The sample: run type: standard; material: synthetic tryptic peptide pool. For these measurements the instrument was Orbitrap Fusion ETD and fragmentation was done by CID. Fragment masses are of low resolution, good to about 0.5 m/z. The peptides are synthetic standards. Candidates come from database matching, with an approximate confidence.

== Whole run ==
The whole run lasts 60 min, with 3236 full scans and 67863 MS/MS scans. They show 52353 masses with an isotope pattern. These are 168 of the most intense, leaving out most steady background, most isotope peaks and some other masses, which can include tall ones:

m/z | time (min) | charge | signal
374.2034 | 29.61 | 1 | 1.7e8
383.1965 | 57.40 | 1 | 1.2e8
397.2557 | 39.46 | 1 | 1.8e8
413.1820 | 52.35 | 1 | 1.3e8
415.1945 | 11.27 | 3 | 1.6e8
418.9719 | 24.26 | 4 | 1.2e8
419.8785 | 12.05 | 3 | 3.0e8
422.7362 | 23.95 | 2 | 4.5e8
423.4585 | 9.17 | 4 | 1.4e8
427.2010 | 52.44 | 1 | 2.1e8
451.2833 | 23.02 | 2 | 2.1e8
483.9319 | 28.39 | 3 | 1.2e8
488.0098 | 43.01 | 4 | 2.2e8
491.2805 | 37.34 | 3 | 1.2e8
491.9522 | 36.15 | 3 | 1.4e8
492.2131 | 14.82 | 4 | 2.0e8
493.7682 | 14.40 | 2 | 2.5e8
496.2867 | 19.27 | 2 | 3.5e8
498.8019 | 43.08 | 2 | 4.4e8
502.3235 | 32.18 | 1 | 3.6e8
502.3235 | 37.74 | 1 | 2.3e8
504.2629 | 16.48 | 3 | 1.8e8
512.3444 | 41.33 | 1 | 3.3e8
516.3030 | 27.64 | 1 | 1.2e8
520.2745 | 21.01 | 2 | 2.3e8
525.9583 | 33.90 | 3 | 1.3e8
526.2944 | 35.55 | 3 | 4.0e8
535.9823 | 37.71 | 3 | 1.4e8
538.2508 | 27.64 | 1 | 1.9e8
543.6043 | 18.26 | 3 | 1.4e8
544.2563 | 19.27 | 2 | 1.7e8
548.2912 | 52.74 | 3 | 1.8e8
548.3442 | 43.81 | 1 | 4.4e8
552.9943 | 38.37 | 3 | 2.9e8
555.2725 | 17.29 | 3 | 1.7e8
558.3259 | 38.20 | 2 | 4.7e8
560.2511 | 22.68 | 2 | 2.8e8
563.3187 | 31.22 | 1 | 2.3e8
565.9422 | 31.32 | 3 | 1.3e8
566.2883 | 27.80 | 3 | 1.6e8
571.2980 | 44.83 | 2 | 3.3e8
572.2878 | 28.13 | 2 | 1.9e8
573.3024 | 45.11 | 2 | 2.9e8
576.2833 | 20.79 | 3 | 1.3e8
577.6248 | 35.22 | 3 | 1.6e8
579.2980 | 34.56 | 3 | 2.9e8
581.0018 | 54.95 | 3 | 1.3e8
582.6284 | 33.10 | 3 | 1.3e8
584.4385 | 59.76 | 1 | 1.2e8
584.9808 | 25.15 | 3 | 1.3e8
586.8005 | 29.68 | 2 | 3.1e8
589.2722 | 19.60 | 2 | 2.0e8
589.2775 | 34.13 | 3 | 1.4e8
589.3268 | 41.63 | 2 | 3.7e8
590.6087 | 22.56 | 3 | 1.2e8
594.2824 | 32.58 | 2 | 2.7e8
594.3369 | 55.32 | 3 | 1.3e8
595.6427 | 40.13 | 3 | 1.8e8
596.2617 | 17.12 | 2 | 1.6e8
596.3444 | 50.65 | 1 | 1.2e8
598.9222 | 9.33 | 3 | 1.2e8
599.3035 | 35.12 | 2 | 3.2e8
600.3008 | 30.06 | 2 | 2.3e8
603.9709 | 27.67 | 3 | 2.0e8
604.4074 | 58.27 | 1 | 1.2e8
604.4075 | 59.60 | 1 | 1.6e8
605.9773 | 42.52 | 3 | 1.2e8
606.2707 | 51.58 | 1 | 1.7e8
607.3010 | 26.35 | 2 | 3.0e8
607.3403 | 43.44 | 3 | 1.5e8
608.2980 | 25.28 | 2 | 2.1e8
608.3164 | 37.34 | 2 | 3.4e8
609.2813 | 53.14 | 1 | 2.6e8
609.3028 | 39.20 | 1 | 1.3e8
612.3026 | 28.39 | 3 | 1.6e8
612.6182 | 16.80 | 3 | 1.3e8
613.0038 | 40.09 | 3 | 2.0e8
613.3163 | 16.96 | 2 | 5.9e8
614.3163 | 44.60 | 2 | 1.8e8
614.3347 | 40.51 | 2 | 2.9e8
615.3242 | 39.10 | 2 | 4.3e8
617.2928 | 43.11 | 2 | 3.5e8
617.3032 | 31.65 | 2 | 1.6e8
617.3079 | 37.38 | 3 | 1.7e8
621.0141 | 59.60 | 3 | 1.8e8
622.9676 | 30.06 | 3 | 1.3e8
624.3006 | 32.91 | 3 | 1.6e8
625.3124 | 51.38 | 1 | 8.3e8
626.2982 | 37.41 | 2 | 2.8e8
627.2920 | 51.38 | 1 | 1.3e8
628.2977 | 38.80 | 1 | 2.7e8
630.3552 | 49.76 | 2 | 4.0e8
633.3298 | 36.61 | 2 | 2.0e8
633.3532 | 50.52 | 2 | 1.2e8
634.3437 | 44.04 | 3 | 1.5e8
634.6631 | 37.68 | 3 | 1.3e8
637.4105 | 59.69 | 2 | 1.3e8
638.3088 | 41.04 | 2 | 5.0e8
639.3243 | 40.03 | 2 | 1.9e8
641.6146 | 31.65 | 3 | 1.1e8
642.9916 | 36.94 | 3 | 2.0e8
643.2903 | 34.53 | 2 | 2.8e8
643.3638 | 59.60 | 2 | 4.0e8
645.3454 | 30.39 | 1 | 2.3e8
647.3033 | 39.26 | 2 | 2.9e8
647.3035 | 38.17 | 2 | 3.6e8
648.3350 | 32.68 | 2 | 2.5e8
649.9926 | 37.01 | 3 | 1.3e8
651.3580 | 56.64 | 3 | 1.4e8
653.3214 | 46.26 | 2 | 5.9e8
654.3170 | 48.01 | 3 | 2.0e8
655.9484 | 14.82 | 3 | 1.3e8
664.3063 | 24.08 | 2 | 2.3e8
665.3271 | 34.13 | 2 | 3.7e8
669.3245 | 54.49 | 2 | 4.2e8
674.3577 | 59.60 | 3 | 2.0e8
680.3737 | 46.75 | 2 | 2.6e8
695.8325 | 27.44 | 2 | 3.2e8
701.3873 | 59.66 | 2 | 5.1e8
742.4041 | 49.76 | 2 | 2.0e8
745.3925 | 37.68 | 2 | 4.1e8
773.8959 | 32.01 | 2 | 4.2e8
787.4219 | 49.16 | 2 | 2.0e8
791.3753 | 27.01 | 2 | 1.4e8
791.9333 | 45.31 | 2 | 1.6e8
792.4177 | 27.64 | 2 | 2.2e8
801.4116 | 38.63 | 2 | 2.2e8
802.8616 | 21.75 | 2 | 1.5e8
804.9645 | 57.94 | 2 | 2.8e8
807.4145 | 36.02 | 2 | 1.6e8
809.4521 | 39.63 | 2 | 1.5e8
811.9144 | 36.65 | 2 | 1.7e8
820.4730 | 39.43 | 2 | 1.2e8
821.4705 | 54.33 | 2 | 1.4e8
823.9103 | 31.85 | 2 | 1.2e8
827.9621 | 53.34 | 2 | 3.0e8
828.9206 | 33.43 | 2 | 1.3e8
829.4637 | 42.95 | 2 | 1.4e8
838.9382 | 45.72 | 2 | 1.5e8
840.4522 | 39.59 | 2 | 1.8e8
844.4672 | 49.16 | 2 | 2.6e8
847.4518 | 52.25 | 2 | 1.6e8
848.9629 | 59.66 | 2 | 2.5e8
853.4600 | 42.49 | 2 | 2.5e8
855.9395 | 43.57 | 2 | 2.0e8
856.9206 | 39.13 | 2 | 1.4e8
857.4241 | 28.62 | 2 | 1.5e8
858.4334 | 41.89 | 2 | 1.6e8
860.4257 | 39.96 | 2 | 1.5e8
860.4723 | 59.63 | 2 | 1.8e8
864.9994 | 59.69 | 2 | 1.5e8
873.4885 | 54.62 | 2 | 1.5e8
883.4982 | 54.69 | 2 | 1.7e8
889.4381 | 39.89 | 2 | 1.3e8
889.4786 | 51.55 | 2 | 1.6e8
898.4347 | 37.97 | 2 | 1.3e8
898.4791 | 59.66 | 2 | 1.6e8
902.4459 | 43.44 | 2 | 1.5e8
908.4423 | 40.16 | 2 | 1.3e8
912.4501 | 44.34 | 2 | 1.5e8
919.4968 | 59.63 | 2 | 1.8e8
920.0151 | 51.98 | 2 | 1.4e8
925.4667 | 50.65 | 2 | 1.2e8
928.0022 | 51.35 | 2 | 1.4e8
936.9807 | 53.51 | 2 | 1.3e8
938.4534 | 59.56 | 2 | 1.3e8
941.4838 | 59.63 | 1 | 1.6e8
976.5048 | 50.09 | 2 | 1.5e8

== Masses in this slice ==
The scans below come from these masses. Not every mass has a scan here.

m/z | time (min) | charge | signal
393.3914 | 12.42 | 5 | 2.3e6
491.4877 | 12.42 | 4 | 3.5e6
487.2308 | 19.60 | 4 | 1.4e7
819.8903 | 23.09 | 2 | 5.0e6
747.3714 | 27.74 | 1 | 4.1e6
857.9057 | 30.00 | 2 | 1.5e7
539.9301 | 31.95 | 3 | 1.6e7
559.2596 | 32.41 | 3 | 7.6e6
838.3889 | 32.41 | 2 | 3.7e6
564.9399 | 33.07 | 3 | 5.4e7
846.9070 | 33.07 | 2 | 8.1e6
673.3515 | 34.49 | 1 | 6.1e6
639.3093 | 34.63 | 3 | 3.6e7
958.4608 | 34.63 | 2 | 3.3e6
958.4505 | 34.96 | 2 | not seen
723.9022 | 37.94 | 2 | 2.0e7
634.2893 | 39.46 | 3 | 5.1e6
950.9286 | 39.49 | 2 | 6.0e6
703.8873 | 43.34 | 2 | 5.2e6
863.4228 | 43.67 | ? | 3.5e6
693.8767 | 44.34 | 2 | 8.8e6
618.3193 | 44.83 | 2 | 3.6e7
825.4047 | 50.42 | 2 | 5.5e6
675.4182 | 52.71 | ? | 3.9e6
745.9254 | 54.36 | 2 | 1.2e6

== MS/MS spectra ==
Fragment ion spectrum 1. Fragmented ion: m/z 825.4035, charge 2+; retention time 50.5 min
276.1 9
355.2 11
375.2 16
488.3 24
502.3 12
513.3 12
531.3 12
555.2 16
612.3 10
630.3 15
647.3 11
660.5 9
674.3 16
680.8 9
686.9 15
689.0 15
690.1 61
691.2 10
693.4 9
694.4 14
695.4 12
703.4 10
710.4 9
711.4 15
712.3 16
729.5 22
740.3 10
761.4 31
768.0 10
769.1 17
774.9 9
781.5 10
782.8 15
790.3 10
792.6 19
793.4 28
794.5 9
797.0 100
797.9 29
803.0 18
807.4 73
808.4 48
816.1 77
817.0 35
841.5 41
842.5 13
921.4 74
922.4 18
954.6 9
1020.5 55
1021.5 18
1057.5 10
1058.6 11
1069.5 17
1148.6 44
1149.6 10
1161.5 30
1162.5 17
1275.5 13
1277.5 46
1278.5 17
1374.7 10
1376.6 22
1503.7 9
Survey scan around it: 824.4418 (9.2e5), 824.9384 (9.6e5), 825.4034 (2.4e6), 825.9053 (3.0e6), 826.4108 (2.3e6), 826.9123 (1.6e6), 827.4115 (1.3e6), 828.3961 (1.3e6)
Peak labels: 276.1 = y(2); 355.2 = b(3)-H2O; 375.2 = y(3); 488.3 = y(4); 612.3 = b(5)-H2O; 630.3 = b(5); 674.3 = y(5); 689.0 = y(11)++; 712.3 = b(6)-NH3; 761.4 = y(6); 816.1 = precursor-H2O++; 921.4 = y(7); 922.4 = y(7) isotope; 1020.5 = y(8); 1021.5 = y(8) isotope; 1148.6 = y(9); 1149.6 = y(9) isotope; 1275.5 = b(10); 1277.5 = y(10); 1278.5 = y(10) isotope; 1374.7 = b(11); 1376.6 = y(11); 1503.7 = b(12)
Ranking:
1) WSVEQVC(+57.02)SWLVEK, probability 0.99

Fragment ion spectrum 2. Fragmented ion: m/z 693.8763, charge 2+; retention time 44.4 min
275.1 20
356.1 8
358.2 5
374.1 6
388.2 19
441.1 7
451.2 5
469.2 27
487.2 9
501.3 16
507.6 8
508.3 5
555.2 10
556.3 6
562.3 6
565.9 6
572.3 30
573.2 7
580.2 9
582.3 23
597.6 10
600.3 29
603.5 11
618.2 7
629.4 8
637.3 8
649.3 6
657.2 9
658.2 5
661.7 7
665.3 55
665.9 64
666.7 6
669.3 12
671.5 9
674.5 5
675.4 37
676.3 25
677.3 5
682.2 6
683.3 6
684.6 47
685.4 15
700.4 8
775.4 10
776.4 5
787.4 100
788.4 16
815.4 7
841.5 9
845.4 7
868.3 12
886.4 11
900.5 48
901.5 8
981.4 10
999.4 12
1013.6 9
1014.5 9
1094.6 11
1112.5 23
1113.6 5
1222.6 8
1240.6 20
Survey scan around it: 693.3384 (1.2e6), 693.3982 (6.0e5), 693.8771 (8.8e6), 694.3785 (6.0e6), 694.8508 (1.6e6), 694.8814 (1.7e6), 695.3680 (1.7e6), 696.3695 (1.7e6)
Peak labels: 275.1 = y(3); 356.1 = b(3)-H2O; 374.1 = b(3); 388.2 = y(4); 469.2 = b(4)-H2O; 487.2 = b(4); 501.3 = y(5); 572.3 = y(6); 573.2 = y(6) isotope; 582.3 = b(5)-H2O; 600.3 = b(5); 629.4 = y(12)++; 669.3 = b(6)-H2O; 684.6 = precursor-H2O++; 700.4 = y(7); 787.4 = y(8); 788.4 = y(8) isotope; 815.4 = b(7); 868.3 = b(8)-H2O; 886.4 = b(8); 900.5 = y(9); 901.5 = y(9) isotope; 981.4 = b(9)-H2O; 999.4 = b(9); 1013.6 = y(10); 1094.6 = b(10)-H2O; 1112.5 = b(10); 1113.6 = b(10) isotope; 1222.6 = b(12)-H2O; 1240.6 = b(12)
Ranking:
1) EDELLSQALLGAK, probability 0.99

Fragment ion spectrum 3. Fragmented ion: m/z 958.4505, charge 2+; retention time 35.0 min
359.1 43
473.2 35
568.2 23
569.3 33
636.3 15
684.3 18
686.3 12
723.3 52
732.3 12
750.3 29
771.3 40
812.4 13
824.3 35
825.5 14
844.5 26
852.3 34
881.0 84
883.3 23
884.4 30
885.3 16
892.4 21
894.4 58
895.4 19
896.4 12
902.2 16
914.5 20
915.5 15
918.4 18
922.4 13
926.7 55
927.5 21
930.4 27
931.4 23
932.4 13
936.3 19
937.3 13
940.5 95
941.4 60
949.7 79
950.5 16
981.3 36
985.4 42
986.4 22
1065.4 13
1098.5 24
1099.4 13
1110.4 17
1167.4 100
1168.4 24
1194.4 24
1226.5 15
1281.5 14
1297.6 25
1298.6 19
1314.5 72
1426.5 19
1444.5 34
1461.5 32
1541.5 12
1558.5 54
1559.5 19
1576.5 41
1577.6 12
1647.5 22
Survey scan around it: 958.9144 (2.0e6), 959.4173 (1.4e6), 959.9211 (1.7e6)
Peak labels: 569.3 = y(4); 684.3 = y(5); 723.3 = y(12)++; 771.3 = y(6); 844.5 = y(14)++; 884.4 = y(7); 885.3 = y(7) isotope; 949.7 = precursor-H2O++; 985.4 = y(8); 986.4 = y(8) isotope; 1098.5 = y(9); 1099.4 = y(9) isotope; 1226.5 = y(10); 1297.6 = y(11); 1298.6 = y(11) isotope; 1444.5 = y(12)
Ranking:
1) VENEFAQLTLSDHEQR, probability 0.90

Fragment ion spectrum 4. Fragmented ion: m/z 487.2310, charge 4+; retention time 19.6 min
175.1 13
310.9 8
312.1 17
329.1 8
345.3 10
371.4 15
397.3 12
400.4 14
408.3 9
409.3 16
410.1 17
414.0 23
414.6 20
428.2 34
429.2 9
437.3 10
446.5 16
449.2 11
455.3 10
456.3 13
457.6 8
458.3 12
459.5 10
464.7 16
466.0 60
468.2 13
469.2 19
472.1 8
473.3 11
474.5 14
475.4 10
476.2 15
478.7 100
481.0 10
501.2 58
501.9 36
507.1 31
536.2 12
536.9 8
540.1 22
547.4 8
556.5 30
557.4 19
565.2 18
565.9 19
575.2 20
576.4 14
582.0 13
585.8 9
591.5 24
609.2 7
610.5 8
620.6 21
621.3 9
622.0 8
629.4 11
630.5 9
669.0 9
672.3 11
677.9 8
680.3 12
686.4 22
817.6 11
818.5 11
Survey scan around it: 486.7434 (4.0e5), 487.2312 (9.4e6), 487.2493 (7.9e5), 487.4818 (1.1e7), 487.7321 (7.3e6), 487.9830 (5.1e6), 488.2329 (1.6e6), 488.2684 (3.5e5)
Peak labels: 175.1 = y(1); 312.1 = y(2); 329.1 = b(3); 345.3 = b(6)++; 409.3 = b(7)++; 410.1 = b(4)-H2O; 428.2 = b(4); 429.2 = b(4) isotope; 449.2 = y(3); 466.0 = y(7)++; 473.3 = b(8)++; 501.2 = y(8)++; 507.1 = y(12)+++; 565.2 = y(9)++; 575.2 = b(5); 609.2 = y(4); 629.4 = y(10)++; 672.3 = b(6)-NH3; 680.3 = y(5); 686.4 = y(11)++
Ranking:
1) C(+39.99)GKVFNQQAHLAC(+57.02)HHR, probability 0.70
2) anything else, probability 0.30

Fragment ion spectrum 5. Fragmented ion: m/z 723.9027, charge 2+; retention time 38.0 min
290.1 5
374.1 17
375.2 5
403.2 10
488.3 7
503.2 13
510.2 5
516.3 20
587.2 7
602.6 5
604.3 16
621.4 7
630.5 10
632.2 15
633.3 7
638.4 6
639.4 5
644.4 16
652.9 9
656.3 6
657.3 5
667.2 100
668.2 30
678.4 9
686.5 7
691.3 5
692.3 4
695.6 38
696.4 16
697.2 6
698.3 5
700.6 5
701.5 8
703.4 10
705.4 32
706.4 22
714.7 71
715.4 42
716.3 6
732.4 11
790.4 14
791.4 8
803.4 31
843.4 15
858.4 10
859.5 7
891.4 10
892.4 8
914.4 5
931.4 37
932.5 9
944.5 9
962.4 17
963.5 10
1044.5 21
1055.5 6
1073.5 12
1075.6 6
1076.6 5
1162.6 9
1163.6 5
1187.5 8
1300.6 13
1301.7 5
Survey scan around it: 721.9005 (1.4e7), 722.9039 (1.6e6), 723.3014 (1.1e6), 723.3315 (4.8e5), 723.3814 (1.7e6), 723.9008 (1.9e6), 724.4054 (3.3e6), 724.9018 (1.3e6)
Peak labels: 290.1 = b(3); 374.1 = y(3); 403.2 = b(4); 488.3 = a(5); 503.2 = y(4); 516.3 = b(5); 587.2 = y(5)-NH3; 604.3 = y(5); 644.4 = b(6); 652.9 = y(11)++; 714.7 = precursor-H2O++; 732.4 = y(6); 803.4 = y(7); 843.4 = b(8); 914.4 = y(8)-NH3; 931.4 = y(8); 932.5 = y(8) isotope; 944.5 = b(9); 1044.5 = y(9); 1055.5 = b(10)-H2O; 1073.5 = b(10); 1187.5 = b(11); 1300.6 = b(12); 1301.7 = b(12) isotope
Ranking:
1) AAFLLQAQTENIK, probability 0.99

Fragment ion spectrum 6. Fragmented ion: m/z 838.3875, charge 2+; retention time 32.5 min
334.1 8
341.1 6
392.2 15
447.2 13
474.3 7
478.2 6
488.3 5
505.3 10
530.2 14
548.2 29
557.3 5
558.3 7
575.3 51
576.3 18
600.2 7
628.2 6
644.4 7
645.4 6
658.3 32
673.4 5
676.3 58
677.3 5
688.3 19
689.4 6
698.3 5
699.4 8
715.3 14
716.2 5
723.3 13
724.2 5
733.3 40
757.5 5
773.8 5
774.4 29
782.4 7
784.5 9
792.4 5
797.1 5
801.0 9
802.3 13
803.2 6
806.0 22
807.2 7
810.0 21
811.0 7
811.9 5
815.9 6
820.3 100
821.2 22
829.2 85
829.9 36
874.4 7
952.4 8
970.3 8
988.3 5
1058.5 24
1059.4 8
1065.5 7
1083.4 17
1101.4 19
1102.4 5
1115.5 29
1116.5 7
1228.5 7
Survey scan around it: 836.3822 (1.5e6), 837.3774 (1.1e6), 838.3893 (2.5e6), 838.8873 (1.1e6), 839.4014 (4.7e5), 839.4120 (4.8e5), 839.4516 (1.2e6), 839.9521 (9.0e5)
Peak labels: 341.1 = y(3); 478.2 = y(4); 530.2 = y(9)++; 557.3 = y(5)-H2O; 575.3 = y(5); 576.3 = y(5) isotope; 600.2 = b(6)-H2O; 688.3 = y(6); 689.4 = y(6) isotope; 715.3 = b(7); 716.2 = b(7) isotope; 723.3 = y(13)++; 773.8 = y(14)++; 801.0 = b(14)++; 802.3 = b(8); 803.2 = b(8) isotope; 829.2 = precursor-H2O++; 874.4 = y(7); 970.3 = b(9)-H2O; 988.3 = b(9); 1058.5 = y(9); 1059.4 = y(9) isotope; 1083.4 = b(10)-H2O; 1101.4 = b(10); 1102.4 = b(10) isotope; 1115.5 = y(10); 1116.5 = y(10) isotope; 1228.5 = y(11)
Ranking:
1) ETGC(+57.02)LGPSWLPHHQG, probability 0.99

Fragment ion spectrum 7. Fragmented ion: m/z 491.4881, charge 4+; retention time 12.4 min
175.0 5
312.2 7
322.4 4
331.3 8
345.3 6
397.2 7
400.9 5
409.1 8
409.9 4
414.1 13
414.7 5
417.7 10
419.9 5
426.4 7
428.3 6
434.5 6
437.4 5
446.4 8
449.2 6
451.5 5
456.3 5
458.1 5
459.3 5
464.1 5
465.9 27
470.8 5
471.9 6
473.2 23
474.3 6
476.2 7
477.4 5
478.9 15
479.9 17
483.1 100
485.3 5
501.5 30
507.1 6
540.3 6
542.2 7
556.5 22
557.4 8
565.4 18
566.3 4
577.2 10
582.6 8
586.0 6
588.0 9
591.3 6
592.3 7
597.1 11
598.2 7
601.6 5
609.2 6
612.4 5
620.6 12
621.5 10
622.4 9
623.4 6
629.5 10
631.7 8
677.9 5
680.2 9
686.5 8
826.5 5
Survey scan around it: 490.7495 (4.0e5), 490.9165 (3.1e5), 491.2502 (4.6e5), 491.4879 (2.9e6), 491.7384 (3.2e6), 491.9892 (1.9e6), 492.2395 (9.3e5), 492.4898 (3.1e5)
Peak labels: 175.0 = y(1); 312.2 = y(2); 417.7 = b(7)++; 449.2 = y(3); 465.9 = y(7)++; 473.2 = b(8)-NH3++ or b(8)-H2O++; 501.5 = y(8)++; 565.4 = y(9)++; 597.1 = b(15)+++; 609.2 = y(4); 629.5 = y(10)++; 680.2 = y(5); 686.5 = y(11)++
Ranking:
1) C(+57.02)GKVFNQQAHLAC(+57.02)HHR, probability 0.99

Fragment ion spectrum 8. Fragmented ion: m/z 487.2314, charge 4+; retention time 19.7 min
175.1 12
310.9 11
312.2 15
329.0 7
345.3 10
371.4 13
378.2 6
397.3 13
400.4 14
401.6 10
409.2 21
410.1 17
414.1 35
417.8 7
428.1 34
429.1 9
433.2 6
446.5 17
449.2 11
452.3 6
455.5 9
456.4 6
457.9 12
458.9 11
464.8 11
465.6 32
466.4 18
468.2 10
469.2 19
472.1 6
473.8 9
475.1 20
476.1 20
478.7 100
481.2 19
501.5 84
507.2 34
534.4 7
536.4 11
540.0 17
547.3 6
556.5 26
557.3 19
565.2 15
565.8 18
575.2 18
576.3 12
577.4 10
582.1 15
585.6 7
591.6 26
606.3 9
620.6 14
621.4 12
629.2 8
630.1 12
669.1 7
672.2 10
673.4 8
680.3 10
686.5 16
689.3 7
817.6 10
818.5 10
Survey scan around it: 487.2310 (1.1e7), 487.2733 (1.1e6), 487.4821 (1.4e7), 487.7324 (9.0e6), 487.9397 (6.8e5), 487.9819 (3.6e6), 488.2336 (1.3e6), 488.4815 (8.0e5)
Compared with scan 7, the neutral mass is about 17.03 Da lighter. Shared peaks include scan 7's y(2), y(3), y(5), y(7)++, y(8)++, y(9)++, y(10)++ and y(11)++. Shifted by that mass, divided by the ion's charge: that scan's b(7)++ to 409.2.
Peak labels: 175.1 = y(1); 312.2 = y(2); 329.0 = b(3); 345.3 = b(6)++; 409.2 = b(7)++; 428.1 = b(4); 429.1 = b(4) isotope; 449.2 = y(3); 465.6 = y(7)++; 501.5 = y(8)++; 507.2 = y(12)+++; 547.3 = a(5); 565.2 = y(9)++; 575.2 = b(5); 629.2 = y(10)++; 672.2 = b(6)-NH3; 680.3 = y(5); 686.5 = y(11)++; 689.3 = b(6)
Ranking:
1) C(+39.99)GKVFNQQAHLAC(+57.02)HHR, probability 0.70
2) anything else, probability 0.30

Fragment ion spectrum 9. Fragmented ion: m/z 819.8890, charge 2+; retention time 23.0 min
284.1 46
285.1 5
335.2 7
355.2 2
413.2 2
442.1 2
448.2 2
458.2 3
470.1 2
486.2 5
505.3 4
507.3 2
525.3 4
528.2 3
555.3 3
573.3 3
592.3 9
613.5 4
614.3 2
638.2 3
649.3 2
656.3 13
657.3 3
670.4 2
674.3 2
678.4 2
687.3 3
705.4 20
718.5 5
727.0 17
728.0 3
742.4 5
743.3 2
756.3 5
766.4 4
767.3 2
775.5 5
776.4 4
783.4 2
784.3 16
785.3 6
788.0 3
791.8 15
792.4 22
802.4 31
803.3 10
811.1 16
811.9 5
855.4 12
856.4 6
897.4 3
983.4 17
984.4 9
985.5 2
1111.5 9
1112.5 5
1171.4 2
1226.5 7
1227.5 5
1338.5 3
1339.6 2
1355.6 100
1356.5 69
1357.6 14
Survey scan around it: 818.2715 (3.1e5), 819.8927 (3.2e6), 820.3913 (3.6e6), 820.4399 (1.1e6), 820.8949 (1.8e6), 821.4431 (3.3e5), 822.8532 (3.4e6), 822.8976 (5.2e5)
Peak labels: 284.1 = y(3); 413.2 = y(4); 528.2 = y(5); 638.2 = y(6)-H2O; 656.3 = y(6); 657.3 = y(6) isotope; 727.0 = b(12)++; 742.4 = b(6); 743.3 = b(6) isotope; 784.3 = y(7); 785.3 = y(7) isotope; 811.1 = precursor-H2O++; 855.4 = b(7); 856.4 = b(7) isotope; 897.4 = y(8); 983.4 = b(8); 984.4 = b(8) isotope; 1111.5 = b(9); 1112.5 = b(9) isotope; 1226.5 = b(10); 1227.5 = b(10) isotope; 1338.5 = b(11)-NH3; 1339.6 = b(11)-NH3 isotope; 1355.6 = b(11); 1356.5 = b(11) isotope
Ranking:
1) RVNENELQQDEPPA, probability 0.99

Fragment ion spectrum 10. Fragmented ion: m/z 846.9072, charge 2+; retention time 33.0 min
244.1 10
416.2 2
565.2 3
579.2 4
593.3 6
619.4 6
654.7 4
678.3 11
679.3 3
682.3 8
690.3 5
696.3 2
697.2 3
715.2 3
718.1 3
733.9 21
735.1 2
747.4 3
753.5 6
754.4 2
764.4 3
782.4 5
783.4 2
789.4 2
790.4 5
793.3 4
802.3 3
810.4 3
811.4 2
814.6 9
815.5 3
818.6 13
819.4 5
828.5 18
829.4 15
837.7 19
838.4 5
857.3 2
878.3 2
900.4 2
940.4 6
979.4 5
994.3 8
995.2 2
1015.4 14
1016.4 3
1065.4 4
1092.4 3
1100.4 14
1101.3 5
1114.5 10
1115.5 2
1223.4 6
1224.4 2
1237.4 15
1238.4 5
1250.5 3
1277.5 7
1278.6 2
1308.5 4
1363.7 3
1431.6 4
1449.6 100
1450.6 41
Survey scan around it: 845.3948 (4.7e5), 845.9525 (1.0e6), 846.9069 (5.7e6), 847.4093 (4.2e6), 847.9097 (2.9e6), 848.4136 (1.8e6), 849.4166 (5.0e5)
Peak labels: 244.1 = y(2); 416.2 = y(4); 565.2 = a(6); 579.2 = y(5); 593.3 = b(6); 619.4 = y(10)++; 654.7 = y(11)++; 678.3 = y(6); 679.3 = y(6) isotope; 690.3 = y(12)++; 733.9 = y(13)++; 790.4 = y(14)++; 793.3 = y(7); 837.7 = precursor-H2O++; 900.4 = b(8); 940.4 = y(8); 1015.4 = b(9); 1016.4 = b(9) isotope; 1100.4 = y(9); 1101.3 = y(9) isotope; 1114.5 = b(10); 1115.5 = b(10) isotope; 1237.4 = y(10); 1238.4 = y(10) isotope; 1277.5 = b(11); 1278.6 = b(11) isotope; 1308.5 = y(11); 1431.6 = b(13)-H2O; 1449.6 = b(13); 1450.6 = b(13) isotope
Ranking:
1) LLSAAHC(+57.02)FDVYGDPK, probability 0.99

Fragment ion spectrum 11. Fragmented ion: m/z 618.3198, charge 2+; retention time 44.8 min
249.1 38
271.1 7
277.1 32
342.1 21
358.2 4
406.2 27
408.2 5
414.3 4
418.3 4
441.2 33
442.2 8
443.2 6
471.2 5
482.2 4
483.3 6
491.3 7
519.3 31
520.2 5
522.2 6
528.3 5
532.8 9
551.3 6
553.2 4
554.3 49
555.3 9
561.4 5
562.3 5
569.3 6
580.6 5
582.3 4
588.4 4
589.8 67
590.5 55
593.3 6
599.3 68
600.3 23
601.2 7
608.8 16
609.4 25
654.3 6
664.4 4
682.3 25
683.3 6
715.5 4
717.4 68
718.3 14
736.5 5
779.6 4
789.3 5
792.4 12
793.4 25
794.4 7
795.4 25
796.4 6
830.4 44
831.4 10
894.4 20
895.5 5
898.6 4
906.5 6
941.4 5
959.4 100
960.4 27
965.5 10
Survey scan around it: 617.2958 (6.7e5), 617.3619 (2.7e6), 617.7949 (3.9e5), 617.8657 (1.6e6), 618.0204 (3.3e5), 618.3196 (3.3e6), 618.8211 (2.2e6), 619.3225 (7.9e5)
Peak labels: 249.1 = a(2); 271.1 = y(2); 277.1 = b(2); 342.1 = y(3); 406.2 = b(3); 441.2 = y(4); 442.2 = y(4) isotope; 491.3 = a(4); 519.3 = b(4); 520.2 = b(4) isotope; 554.3 = y(5); 555.3 = y(5) isotope; 609.4 = precursor-H2O++; 654.3 = a(5); 664.4 = b(5)-H2O; 682.3 = b(5); 683.3 = b(5) isotope; 717.4 = y(6); 718.3 = y(6) isotope; 795.4 = b(6); 796.4 = b(6) isotope; 830.4 = y(7); 831.4 = y(7) isotope; 894.4 = b(7); 895.5 = b(7) isotope; 941.4 = y(8)-H2O; 959.4 = y(8); 960.4 = y(8) isotope; 965.5 = b(8)
Ranking:
1) YLELYIVADH, probability 0.99

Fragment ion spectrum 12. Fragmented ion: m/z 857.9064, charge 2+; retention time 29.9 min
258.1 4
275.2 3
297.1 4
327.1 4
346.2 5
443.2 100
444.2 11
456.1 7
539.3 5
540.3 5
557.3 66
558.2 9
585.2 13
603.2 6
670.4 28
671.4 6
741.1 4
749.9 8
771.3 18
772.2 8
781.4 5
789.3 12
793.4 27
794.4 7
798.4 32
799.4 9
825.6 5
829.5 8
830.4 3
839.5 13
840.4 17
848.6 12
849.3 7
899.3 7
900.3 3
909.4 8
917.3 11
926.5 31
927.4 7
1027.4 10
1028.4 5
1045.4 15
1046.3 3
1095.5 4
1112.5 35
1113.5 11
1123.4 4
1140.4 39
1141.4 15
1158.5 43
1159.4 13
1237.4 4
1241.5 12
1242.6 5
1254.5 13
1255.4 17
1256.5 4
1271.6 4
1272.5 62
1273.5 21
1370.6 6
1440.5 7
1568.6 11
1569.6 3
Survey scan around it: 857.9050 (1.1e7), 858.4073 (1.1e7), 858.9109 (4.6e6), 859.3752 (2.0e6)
Peak labels: 258.1 = y(2)-NH3; 275.2 = y(2); 327.1 = b(3)-H2O; 346.2 = y(3); 443.2 = y(4); 444.2 = y(4) isotope; 456.1 = b(4)-H2O; 539.3 = y(5)-H2O; 540.3 = y(5)-NH3; 557.3 = y(5); 558.2 = y(5) isotope; 585.2 = b(5)-H2O; 603.2 = b(5); 670.4 = y(6); 671.4 = y(6) isotope; 749.9 = y(12)++; 771.3 = b(6)-H2O; 781.4 = y(7)-NH3; 789.3 = b(6); 793.4 = y(13)++; 798.4 = y(7); 799.4 = y(7) isotope; 899.3 = b(7)-H2O; 909.4 = y(8)-NH3; 917.3 = b(7); 926.5 = y(8); 927.4 = y(8) isotope; 1027.4 = b(8)-H2O; 1045.4 = b(8); 1046.3 = b(8) isotope; 1095.5 = y(9)-NH3; 1112.5 = y(9); 1113.5 = y(9) isotope; 1140.4 = b(9)-H2O; 1158.5 = b(9); 1159.4 = b(9) isotope; 1241.5 = y(10); 1242.6 = y(10) isotope; 1254.5 = b(10)-H2O; 1255.4 = b(10)-NH3; 1256.5 = b(10)-NH3 isotope; 1272.5 = b(10); 1273.5 = b(10) isotope; 1370.6 = y(11); 1440.5 = b(12); 1568.6 = b(13); 1569.6 = b(13) isotope
Ranking:
1) ESQEEWQQLNPAQK, probability 0.99

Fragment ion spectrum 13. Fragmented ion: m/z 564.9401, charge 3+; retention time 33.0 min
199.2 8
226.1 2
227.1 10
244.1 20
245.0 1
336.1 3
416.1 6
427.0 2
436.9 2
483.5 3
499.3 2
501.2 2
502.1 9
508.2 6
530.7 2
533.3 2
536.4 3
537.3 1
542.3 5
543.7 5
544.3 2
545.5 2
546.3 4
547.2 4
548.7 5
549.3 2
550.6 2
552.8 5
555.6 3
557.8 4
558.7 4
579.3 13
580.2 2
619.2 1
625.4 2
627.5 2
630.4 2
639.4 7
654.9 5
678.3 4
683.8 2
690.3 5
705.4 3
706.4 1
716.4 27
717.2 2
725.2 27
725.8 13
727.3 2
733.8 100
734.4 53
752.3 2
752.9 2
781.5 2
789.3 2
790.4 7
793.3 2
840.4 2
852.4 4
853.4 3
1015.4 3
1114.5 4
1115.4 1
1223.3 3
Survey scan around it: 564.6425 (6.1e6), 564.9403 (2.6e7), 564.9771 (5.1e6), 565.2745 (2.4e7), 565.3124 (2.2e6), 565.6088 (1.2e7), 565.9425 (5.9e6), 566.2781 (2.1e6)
The same neutral mass as scan 10, at another charge and at about the same time. Recurring here: scan 10's y(4), y(5), y(6), y(7), y(11)++, y(12)++, y(13)++ and y(14)++.
Peak labels: 199.2 = a(2); 226.1 = y(2)-H2O; 227.1 = b(2); 244.1 = y(2); 416.1 = y(4); 508.2 = b(9)++; 548.7 = b(10)-H2O++; 557.8 = b(10)++; 579.3 = y(5); 580.2 = y(5) isotope; 630.4 = b(11)-H2O++; 639.4 = b(11)++; 654.9 = y(11)++; 678.3 = y(6); 690.3 = y(12)++; 716.4 = b(13)-H2O++; 725.8 = b(13)++; 733.8 = y(13)++; 790.4 = y(14)++; 793.3 = y(7); 1015.4 = b(9); 1114.5 = b(10); 1115.4 = b(10) isotope
Ranking:
1) LLSAAHC(+57.02)FDVYGDPK, probability 0.99

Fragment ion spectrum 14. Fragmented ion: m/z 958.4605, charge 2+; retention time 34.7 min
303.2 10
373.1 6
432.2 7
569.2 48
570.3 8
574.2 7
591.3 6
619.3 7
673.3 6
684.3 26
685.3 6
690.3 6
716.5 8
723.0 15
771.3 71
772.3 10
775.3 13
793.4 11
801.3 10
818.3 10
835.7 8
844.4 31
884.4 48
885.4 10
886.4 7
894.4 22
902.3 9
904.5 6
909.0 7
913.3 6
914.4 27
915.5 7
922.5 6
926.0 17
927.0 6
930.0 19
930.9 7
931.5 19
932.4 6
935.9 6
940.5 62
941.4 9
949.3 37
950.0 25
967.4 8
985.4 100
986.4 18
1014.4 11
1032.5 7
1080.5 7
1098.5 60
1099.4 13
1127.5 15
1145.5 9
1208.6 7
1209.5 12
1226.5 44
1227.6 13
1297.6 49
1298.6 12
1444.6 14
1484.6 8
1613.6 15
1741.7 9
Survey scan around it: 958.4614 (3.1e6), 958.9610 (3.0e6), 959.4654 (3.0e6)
Same precursor as scan 3 and at about the same time. Recurring here: scan 3's y(7), y(8), y(9), y(10), y(11), y(12), y(12)++ and y(14)++.
Peak labels: 303.2 = y(2); 432.2 = y(3); 569.2 = y(4); 570.3 = y(4) isotope; 591.3 = a(5); 619.3 = b(5); 673.3 = b(6)-NH3; 684.3 = y(5); 685.3 = y(5) isotope; 690.3 = b(6); 723.0 = y(12)++; 771.3 = y(6); 772.3 = y(6) isotope; 801.3 = b(7)-NH3; 818.3 = b(7); 844.4 = y(14)++; 884.4 = y(7); 885.4 = y(7) isotope; 909.0 = y(15)++; 913.3 = b(8)-H2O; 914.4 = b(8)-NH3; 915.5 = b(8)-NH3 isotope; 931.5 = b(8); 932.4 = b(8) isotope; 949.3 = precursor-H2O++; 967.4 = y(8)-H2O; 985.4 = y(8); 986.4 = y(8) isotope; 1014.4 = b(9)-H2O; 1032.5 = b(9); 1080.5 = y(9)-H2O; 1098.5 = y(9); 1099.4 = y(9) isotope; 1127.5 = b(10)-H2O; 1145.5 = b(10); 1208.6 = y(10)-H2O; 1209.5 = y(10)-NH3; 1226.5 = y(10); 1227.6 = y(10) isotope; 1297.6 = y(11); 1298.6 = y(11) isotope; 1444.6 = y(12); 1484.6 = b(13); 1613.6 = b(14); 1741.7 = b(15)
Ranking:
1) VENEFAQLTLSDHEQR, probability 0.99

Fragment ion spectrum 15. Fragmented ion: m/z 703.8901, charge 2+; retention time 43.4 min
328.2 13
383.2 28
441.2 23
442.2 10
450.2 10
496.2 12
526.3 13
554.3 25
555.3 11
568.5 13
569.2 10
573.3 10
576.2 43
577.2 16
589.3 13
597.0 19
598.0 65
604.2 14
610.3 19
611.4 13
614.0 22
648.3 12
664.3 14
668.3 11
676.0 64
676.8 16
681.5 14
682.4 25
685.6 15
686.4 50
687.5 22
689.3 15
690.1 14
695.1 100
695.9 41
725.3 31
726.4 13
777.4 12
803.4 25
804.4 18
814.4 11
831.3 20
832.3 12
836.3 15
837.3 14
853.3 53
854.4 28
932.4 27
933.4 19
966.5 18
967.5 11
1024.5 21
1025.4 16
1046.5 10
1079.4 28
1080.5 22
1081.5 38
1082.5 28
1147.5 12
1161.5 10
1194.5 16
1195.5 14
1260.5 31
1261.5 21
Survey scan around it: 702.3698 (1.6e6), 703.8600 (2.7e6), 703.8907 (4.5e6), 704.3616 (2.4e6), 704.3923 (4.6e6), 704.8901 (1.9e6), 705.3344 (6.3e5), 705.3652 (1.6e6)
Peak labels: 383.2 = y(3); 441.2 = b(4); 496.2 = y(4); 526.3 = a(5); 554.3 = b(5); 555.3 = b(5) isotope; 598.0 = y(10)++; 610.3 = y(5); 664.3 = b(6)-H2O; 682.4 = b(6); 695.1 = precursor-H2O++; 725.3 = y(6); 726.4 = y(6) isotope; 836.3 = y(7)-NH3; 853.3 = y(7); 854.4 = y(7) isotope; 966.5 = y(8); 967.5 = y(8) isotope; 1024.5 = b(9); 1025.4 = b(9) isotope; 1081.5 = y(9); 1082.5 = y(9) isotope; 1194.5 = y(10); 1195.5 = y(10) isotope
Ranking:
1) VLLDIQDNINIH, probability 0.90

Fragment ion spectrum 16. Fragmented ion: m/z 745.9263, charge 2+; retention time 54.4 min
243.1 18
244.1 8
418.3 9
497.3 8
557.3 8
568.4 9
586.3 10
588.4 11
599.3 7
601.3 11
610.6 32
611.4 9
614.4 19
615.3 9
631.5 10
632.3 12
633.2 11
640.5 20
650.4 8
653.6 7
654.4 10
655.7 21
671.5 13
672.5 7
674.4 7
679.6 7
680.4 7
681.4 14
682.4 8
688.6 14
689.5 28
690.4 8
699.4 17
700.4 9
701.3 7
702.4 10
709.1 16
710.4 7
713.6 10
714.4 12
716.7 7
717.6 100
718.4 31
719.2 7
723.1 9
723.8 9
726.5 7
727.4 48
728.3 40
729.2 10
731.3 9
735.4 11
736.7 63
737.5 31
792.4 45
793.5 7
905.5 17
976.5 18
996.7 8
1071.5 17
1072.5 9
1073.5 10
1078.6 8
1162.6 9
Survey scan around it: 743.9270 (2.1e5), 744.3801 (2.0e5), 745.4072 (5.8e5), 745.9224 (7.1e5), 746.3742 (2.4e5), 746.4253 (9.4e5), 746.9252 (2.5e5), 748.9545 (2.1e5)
Peak labels: 418.3 = y(4); 497.3 = b(5)-H2O; 568.4 = b(6)-H2O; 586.3 = b(6); 588.4 = y(6); 681.4 = b(7)-H2O; 699.4 = b(7); 700.4 = b(7) isotope; 710.4 = y(14)++; 735.4 = y(7); 736.7 = precursor-H2O++; 792.4 = y(8); 793.5 = y(8) isotope; 905.5 = y(9); 976.5 = y(10); 1073.5 = b(11); 1162.6 = y(11)
Ranking:
1) ALGSWAIGFGISLAK, probability 0.90

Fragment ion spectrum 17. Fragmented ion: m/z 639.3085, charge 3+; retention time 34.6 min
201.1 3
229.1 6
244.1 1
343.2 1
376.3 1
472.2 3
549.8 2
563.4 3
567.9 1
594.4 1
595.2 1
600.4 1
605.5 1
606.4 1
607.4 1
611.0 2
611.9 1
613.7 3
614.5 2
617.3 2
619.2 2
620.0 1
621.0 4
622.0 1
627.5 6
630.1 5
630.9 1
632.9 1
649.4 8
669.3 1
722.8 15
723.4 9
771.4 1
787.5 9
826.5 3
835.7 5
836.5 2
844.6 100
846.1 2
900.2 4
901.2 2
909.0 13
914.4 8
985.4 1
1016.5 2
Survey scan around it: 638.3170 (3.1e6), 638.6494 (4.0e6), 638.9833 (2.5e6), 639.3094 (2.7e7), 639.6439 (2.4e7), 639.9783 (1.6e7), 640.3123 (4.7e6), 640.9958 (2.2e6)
The same neutral mass as scan 14, in a different charge state and at about the same time. Shared peaks include that scan's b(5), y(12)++, y(14)++ and y(15)++.
Peak labels: 201.1 = a(2); 229.1 = b(2); 472.2 = b(4); 549.8 = y(9)++; 563.4 = y(14)+++; 613.7 = y(10)++; 619.2 = b(5); 649.4 = y(11)++; 722.8 = y(12)++; 787.5 = y(13)++; 844.6 = y(14)++; 909.0 = y(15)++; 914.4 = b(8)-NH3
Ranking:
1) VENEFAQLTLSDHEQR, probability 0.99

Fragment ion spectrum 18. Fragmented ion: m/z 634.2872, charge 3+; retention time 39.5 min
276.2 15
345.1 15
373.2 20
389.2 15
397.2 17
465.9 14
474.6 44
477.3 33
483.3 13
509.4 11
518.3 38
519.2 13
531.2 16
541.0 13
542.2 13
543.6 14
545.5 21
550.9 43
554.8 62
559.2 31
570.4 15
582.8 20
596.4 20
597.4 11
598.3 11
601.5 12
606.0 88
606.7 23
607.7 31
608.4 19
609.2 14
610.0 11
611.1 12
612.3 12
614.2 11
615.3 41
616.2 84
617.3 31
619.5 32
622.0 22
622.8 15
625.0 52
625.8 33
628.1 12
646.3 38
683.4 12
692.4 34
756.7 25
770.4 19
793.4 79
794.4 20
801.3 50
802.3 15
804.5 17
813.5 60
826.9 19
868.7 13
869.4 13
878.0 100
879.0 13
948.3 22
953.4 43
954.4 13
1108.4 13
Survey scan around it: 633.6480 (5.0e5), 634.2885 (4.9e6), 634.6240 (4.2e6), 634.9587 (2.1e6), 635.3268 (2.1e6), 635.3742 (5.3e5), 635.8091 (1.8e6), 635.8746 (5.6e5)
Peak labels: 276.2 = y(2); 389.2 = y(3); 397.2 = y(6)++; 465.9 = b(8)-H2O++; 474.6 = b(8)++; 477.3 = y(7)++; 518.3 = y(4); 519.2 = y(4) isotope; 550.9 = y(8)++; 554.8 = b(9)++; 646.3 = y(5); 683.4 = b(11)-H2O++; 692.4 = b(11)++; 756.7 = b(12)++; 793.4 = y(6); 794.4 = y(6) isotope; 801.3 = b(7); 802.3 = b(7) isotope; 804.5 = b(13)-H2O++; 813.5 = b(13)++; 878.0 = b(14)++; 948.3 = b(8); 953.4 = y(7); 954.4 = y(7) isotope; 1108.4 = b(9)
Ranking:
1) QSYHIGDFC(+57.02)FQEIEK, probability 0.99

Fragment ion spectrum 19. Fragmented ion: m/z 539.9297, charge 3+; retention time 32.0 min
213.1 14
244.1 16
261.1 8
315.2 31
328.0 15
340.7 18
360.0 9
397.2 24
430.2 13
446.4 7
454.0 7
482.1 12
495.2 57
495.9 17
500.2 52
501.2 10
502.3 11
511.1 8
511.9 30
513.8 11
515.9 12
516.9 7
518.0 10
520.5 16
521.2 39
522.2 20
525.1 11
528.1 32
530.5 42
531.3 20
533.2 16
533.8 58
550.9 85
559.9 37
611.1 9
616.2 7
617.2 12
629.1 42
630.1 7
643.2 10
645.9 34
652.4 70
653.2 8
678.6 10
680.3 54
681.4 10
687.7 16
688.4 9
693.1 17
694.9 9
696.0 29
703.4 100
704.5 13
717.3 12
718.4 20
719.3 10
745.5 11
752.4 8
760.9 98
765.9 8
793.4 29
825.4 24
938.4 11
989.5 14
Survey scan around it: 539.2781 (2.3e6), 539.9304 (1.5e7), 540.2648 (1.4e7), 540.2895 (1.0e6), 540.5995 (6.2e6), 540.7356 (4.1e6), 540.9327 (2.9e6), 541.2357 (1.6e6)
Peak labels: 213.1 = b(2); 244.1 = y(2); 315.2 = y(3); 328.0 = b(3); 340.7 = y(6)++; 397.2 = y(7)++; 430.2 = y(4); 482.1 = b(5)-H2O; 495.2 = y(9)++; 500.2 = b(5); 501.2 = b(5) isotope; 533.8 = precursor-H2O+++; 559.9 = y(10)++; 617.2 = y(11)++; 629.1 = b(6); 630.1 = b(6) isotope; 645.9 = y(12)++; 652.4 = b(12)++; 680.3 = y(6); 681.4 = y(6) isotope; 703.4 = y(13)++; 760.9 = y(14)++; 793.4 = y(7); 825.4 = b(8); 938.4 = b(9); 989.5 = y(9)
Ranking:
1) PDDGDEPVLHLDAPK, probability 0.99

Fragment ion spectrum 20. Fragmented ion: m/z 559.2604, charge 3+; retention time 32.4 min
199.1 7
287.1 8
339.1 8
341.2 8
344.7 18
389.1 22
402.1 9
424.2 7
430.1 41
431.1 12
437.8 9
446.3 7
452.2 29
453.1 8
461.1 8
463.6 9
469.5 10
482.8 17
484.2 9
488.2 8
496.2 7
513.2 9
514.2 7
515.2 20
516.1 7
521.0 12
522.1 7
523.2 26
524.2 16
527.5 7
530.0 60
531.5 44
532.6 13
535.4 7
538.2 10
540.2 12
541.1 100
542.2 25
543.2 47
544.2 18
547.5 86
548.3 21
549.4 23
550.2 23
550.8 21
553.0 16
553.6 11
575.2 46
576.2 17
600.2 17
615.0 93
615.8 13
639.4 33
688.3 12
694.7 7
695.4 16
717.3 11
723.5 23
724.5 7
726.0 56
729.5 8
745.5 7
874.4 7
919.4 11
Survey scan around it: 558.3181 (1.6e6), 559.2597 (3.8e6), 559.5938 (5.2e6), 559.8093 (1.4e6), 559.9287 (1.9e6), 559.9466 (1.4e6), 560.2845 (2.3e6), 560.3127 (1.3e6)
Same neutral mass as scan 6, at another charge and at about the same time. Shared peaks include scan 6's y(3), y(5), y(6), y(7), y(9)++ and y(13)++.
Peak labels: 341.2 = y(3); 344.7 = y(6)++; 430.1 = b(4)-H2O; 431.1 = b(4)-H2O isotope; 437.8 = y(7)++; 461.1 = y(4)-NH3; 482.8 = y(13)+++; 530.0 = y(9)++; 543.2 = b(5)-H2O; 544.2 = b(5)-H2O isotope; 553.6 = precursor-H2O+++; 575.2 = y(5); 576.2 = y(5) isotope; 600.2 = b(6)-H2O or b(11)++; 615.0 = y(11)++; 688.3 = y(6); 694.7 = y(12)++; 723.5 = y(13)++; 874.4 = y(7)
Ranking:
1) ETGC(+57.02)LGPSWLPHHQG, probability 0.99

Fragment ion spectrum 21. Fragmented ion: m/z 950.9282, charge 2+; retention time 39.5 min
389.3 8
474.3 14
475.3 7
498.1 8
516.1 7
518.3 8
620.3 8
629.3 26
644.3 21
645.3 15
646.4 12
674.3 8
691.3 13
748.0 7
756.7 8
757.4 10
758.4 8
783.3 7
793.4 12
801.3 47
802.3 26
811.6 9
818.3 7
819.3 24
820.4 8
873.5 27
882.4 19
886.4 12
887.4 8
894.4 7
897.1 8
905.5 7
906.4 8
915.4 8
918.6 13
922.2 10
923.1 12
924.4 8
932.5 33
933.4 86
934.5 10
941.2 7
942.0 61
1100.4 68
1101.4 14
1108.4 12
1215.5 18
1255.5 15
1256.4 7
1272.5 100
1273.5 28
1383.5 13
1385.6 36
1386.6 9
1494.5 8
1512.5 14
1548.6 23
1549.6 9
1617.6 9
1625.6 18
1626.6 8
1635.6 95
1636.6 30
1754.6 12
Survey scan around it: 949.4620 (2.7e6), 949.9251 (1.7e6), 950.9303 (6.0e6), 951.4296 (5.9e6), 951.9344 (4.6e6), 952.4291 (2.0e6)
The same neutral mass as scan 18, in a different charge state and at about the same time. The peaks in common include that scan's b(7), b(9), b(12)++, y(3), y(4) and y(6).
Peak labels: 389.3 = y(3); 498.1 = b(4)-H2O; 516.1 = b(4); 518.3 = y(4); 629.3 = b(5); 756.7 = b(12)++; 783.3 = b(7)-H2O; 793.4 = y(6); 801.3 = b(7); 802.3 = b(7) isotope; 942.0 = precursor-H2O++; 1100.4 = y(8); 1101.4 = y(8) isotope; 1108.4 = b(9); 1215.5 = y(9); 1255.5 = b(10); 1256.4 = b(10) isotope; 1272.5 = y(10); 1273.5 = y(10) isotope; 1383.5 = b(11); 1385.6 = y(11); 1386.6 = y(11) isotope; 1494.5 = b(12)-H2O; 1512.5 = b(12); 1625.6 = b(13); 1626.6 = b(13) isotope; 1754.6 = b(14)
Ranking:
1) QSYHIGDFC(+57.02)FQEIEK, probability 0.99

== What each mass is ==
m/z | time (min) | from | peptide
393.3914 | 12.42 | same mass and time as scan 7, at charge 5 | C(+57.02)GKVFNQQAHLAC(+57.02)HHR
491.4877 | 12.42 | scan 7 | C(+57.02)GKVFNQQAHLAC(+57.02)HHR
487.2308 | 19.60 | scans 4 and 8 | C(+39.99)GKVFNQQAHLAC(+57.02)HHR (uncertain)
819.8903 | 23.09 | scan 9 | RVNENELQQDEPPA
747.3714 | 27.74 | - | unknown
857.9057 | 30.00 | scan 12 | ESQEEWQQLNPAQK
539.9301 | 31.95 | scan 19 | PDDGDEPVLHLDAPK
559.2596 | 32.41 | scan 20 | ETGC(+57.02)LGPSWLPHHQG
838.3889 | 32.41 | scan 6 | ETGC(+57.02)LGPSWLPHHQG
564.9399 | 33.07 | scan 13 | LLSAAHC(+57.02)FDVYGDPK
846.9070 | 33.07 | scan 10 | LLSAAHC(+57.02)FDVYGDPK
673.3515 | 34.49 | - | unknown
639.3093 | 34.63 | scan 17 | VENEFAQLTLSDHEQR
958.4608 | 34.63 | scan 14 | VENEFAQLTLSDHEQR
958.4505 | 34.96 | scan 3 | VENEFAQLTLSDHEQR
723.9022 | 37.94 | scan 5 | AAFLLQAQTENIK
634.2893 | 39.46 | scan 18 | QSYHIGDFC(+57.02)FQEIEK
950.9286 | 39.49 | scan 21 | QSYHIGDFC(+57.02)FQEIEK
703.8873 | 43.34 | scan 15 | VLLDIQDNINIH
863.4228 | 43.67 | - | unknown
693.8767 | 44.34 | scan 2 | EDELLSQALLGAK
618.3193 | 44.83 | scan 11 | YLELYIVADH
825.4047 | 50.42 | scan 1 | WSVEQVC(+57.02)SWLVEK
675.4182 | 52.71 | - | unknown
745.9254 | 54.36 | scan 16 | ALGSWAIGFGISLAK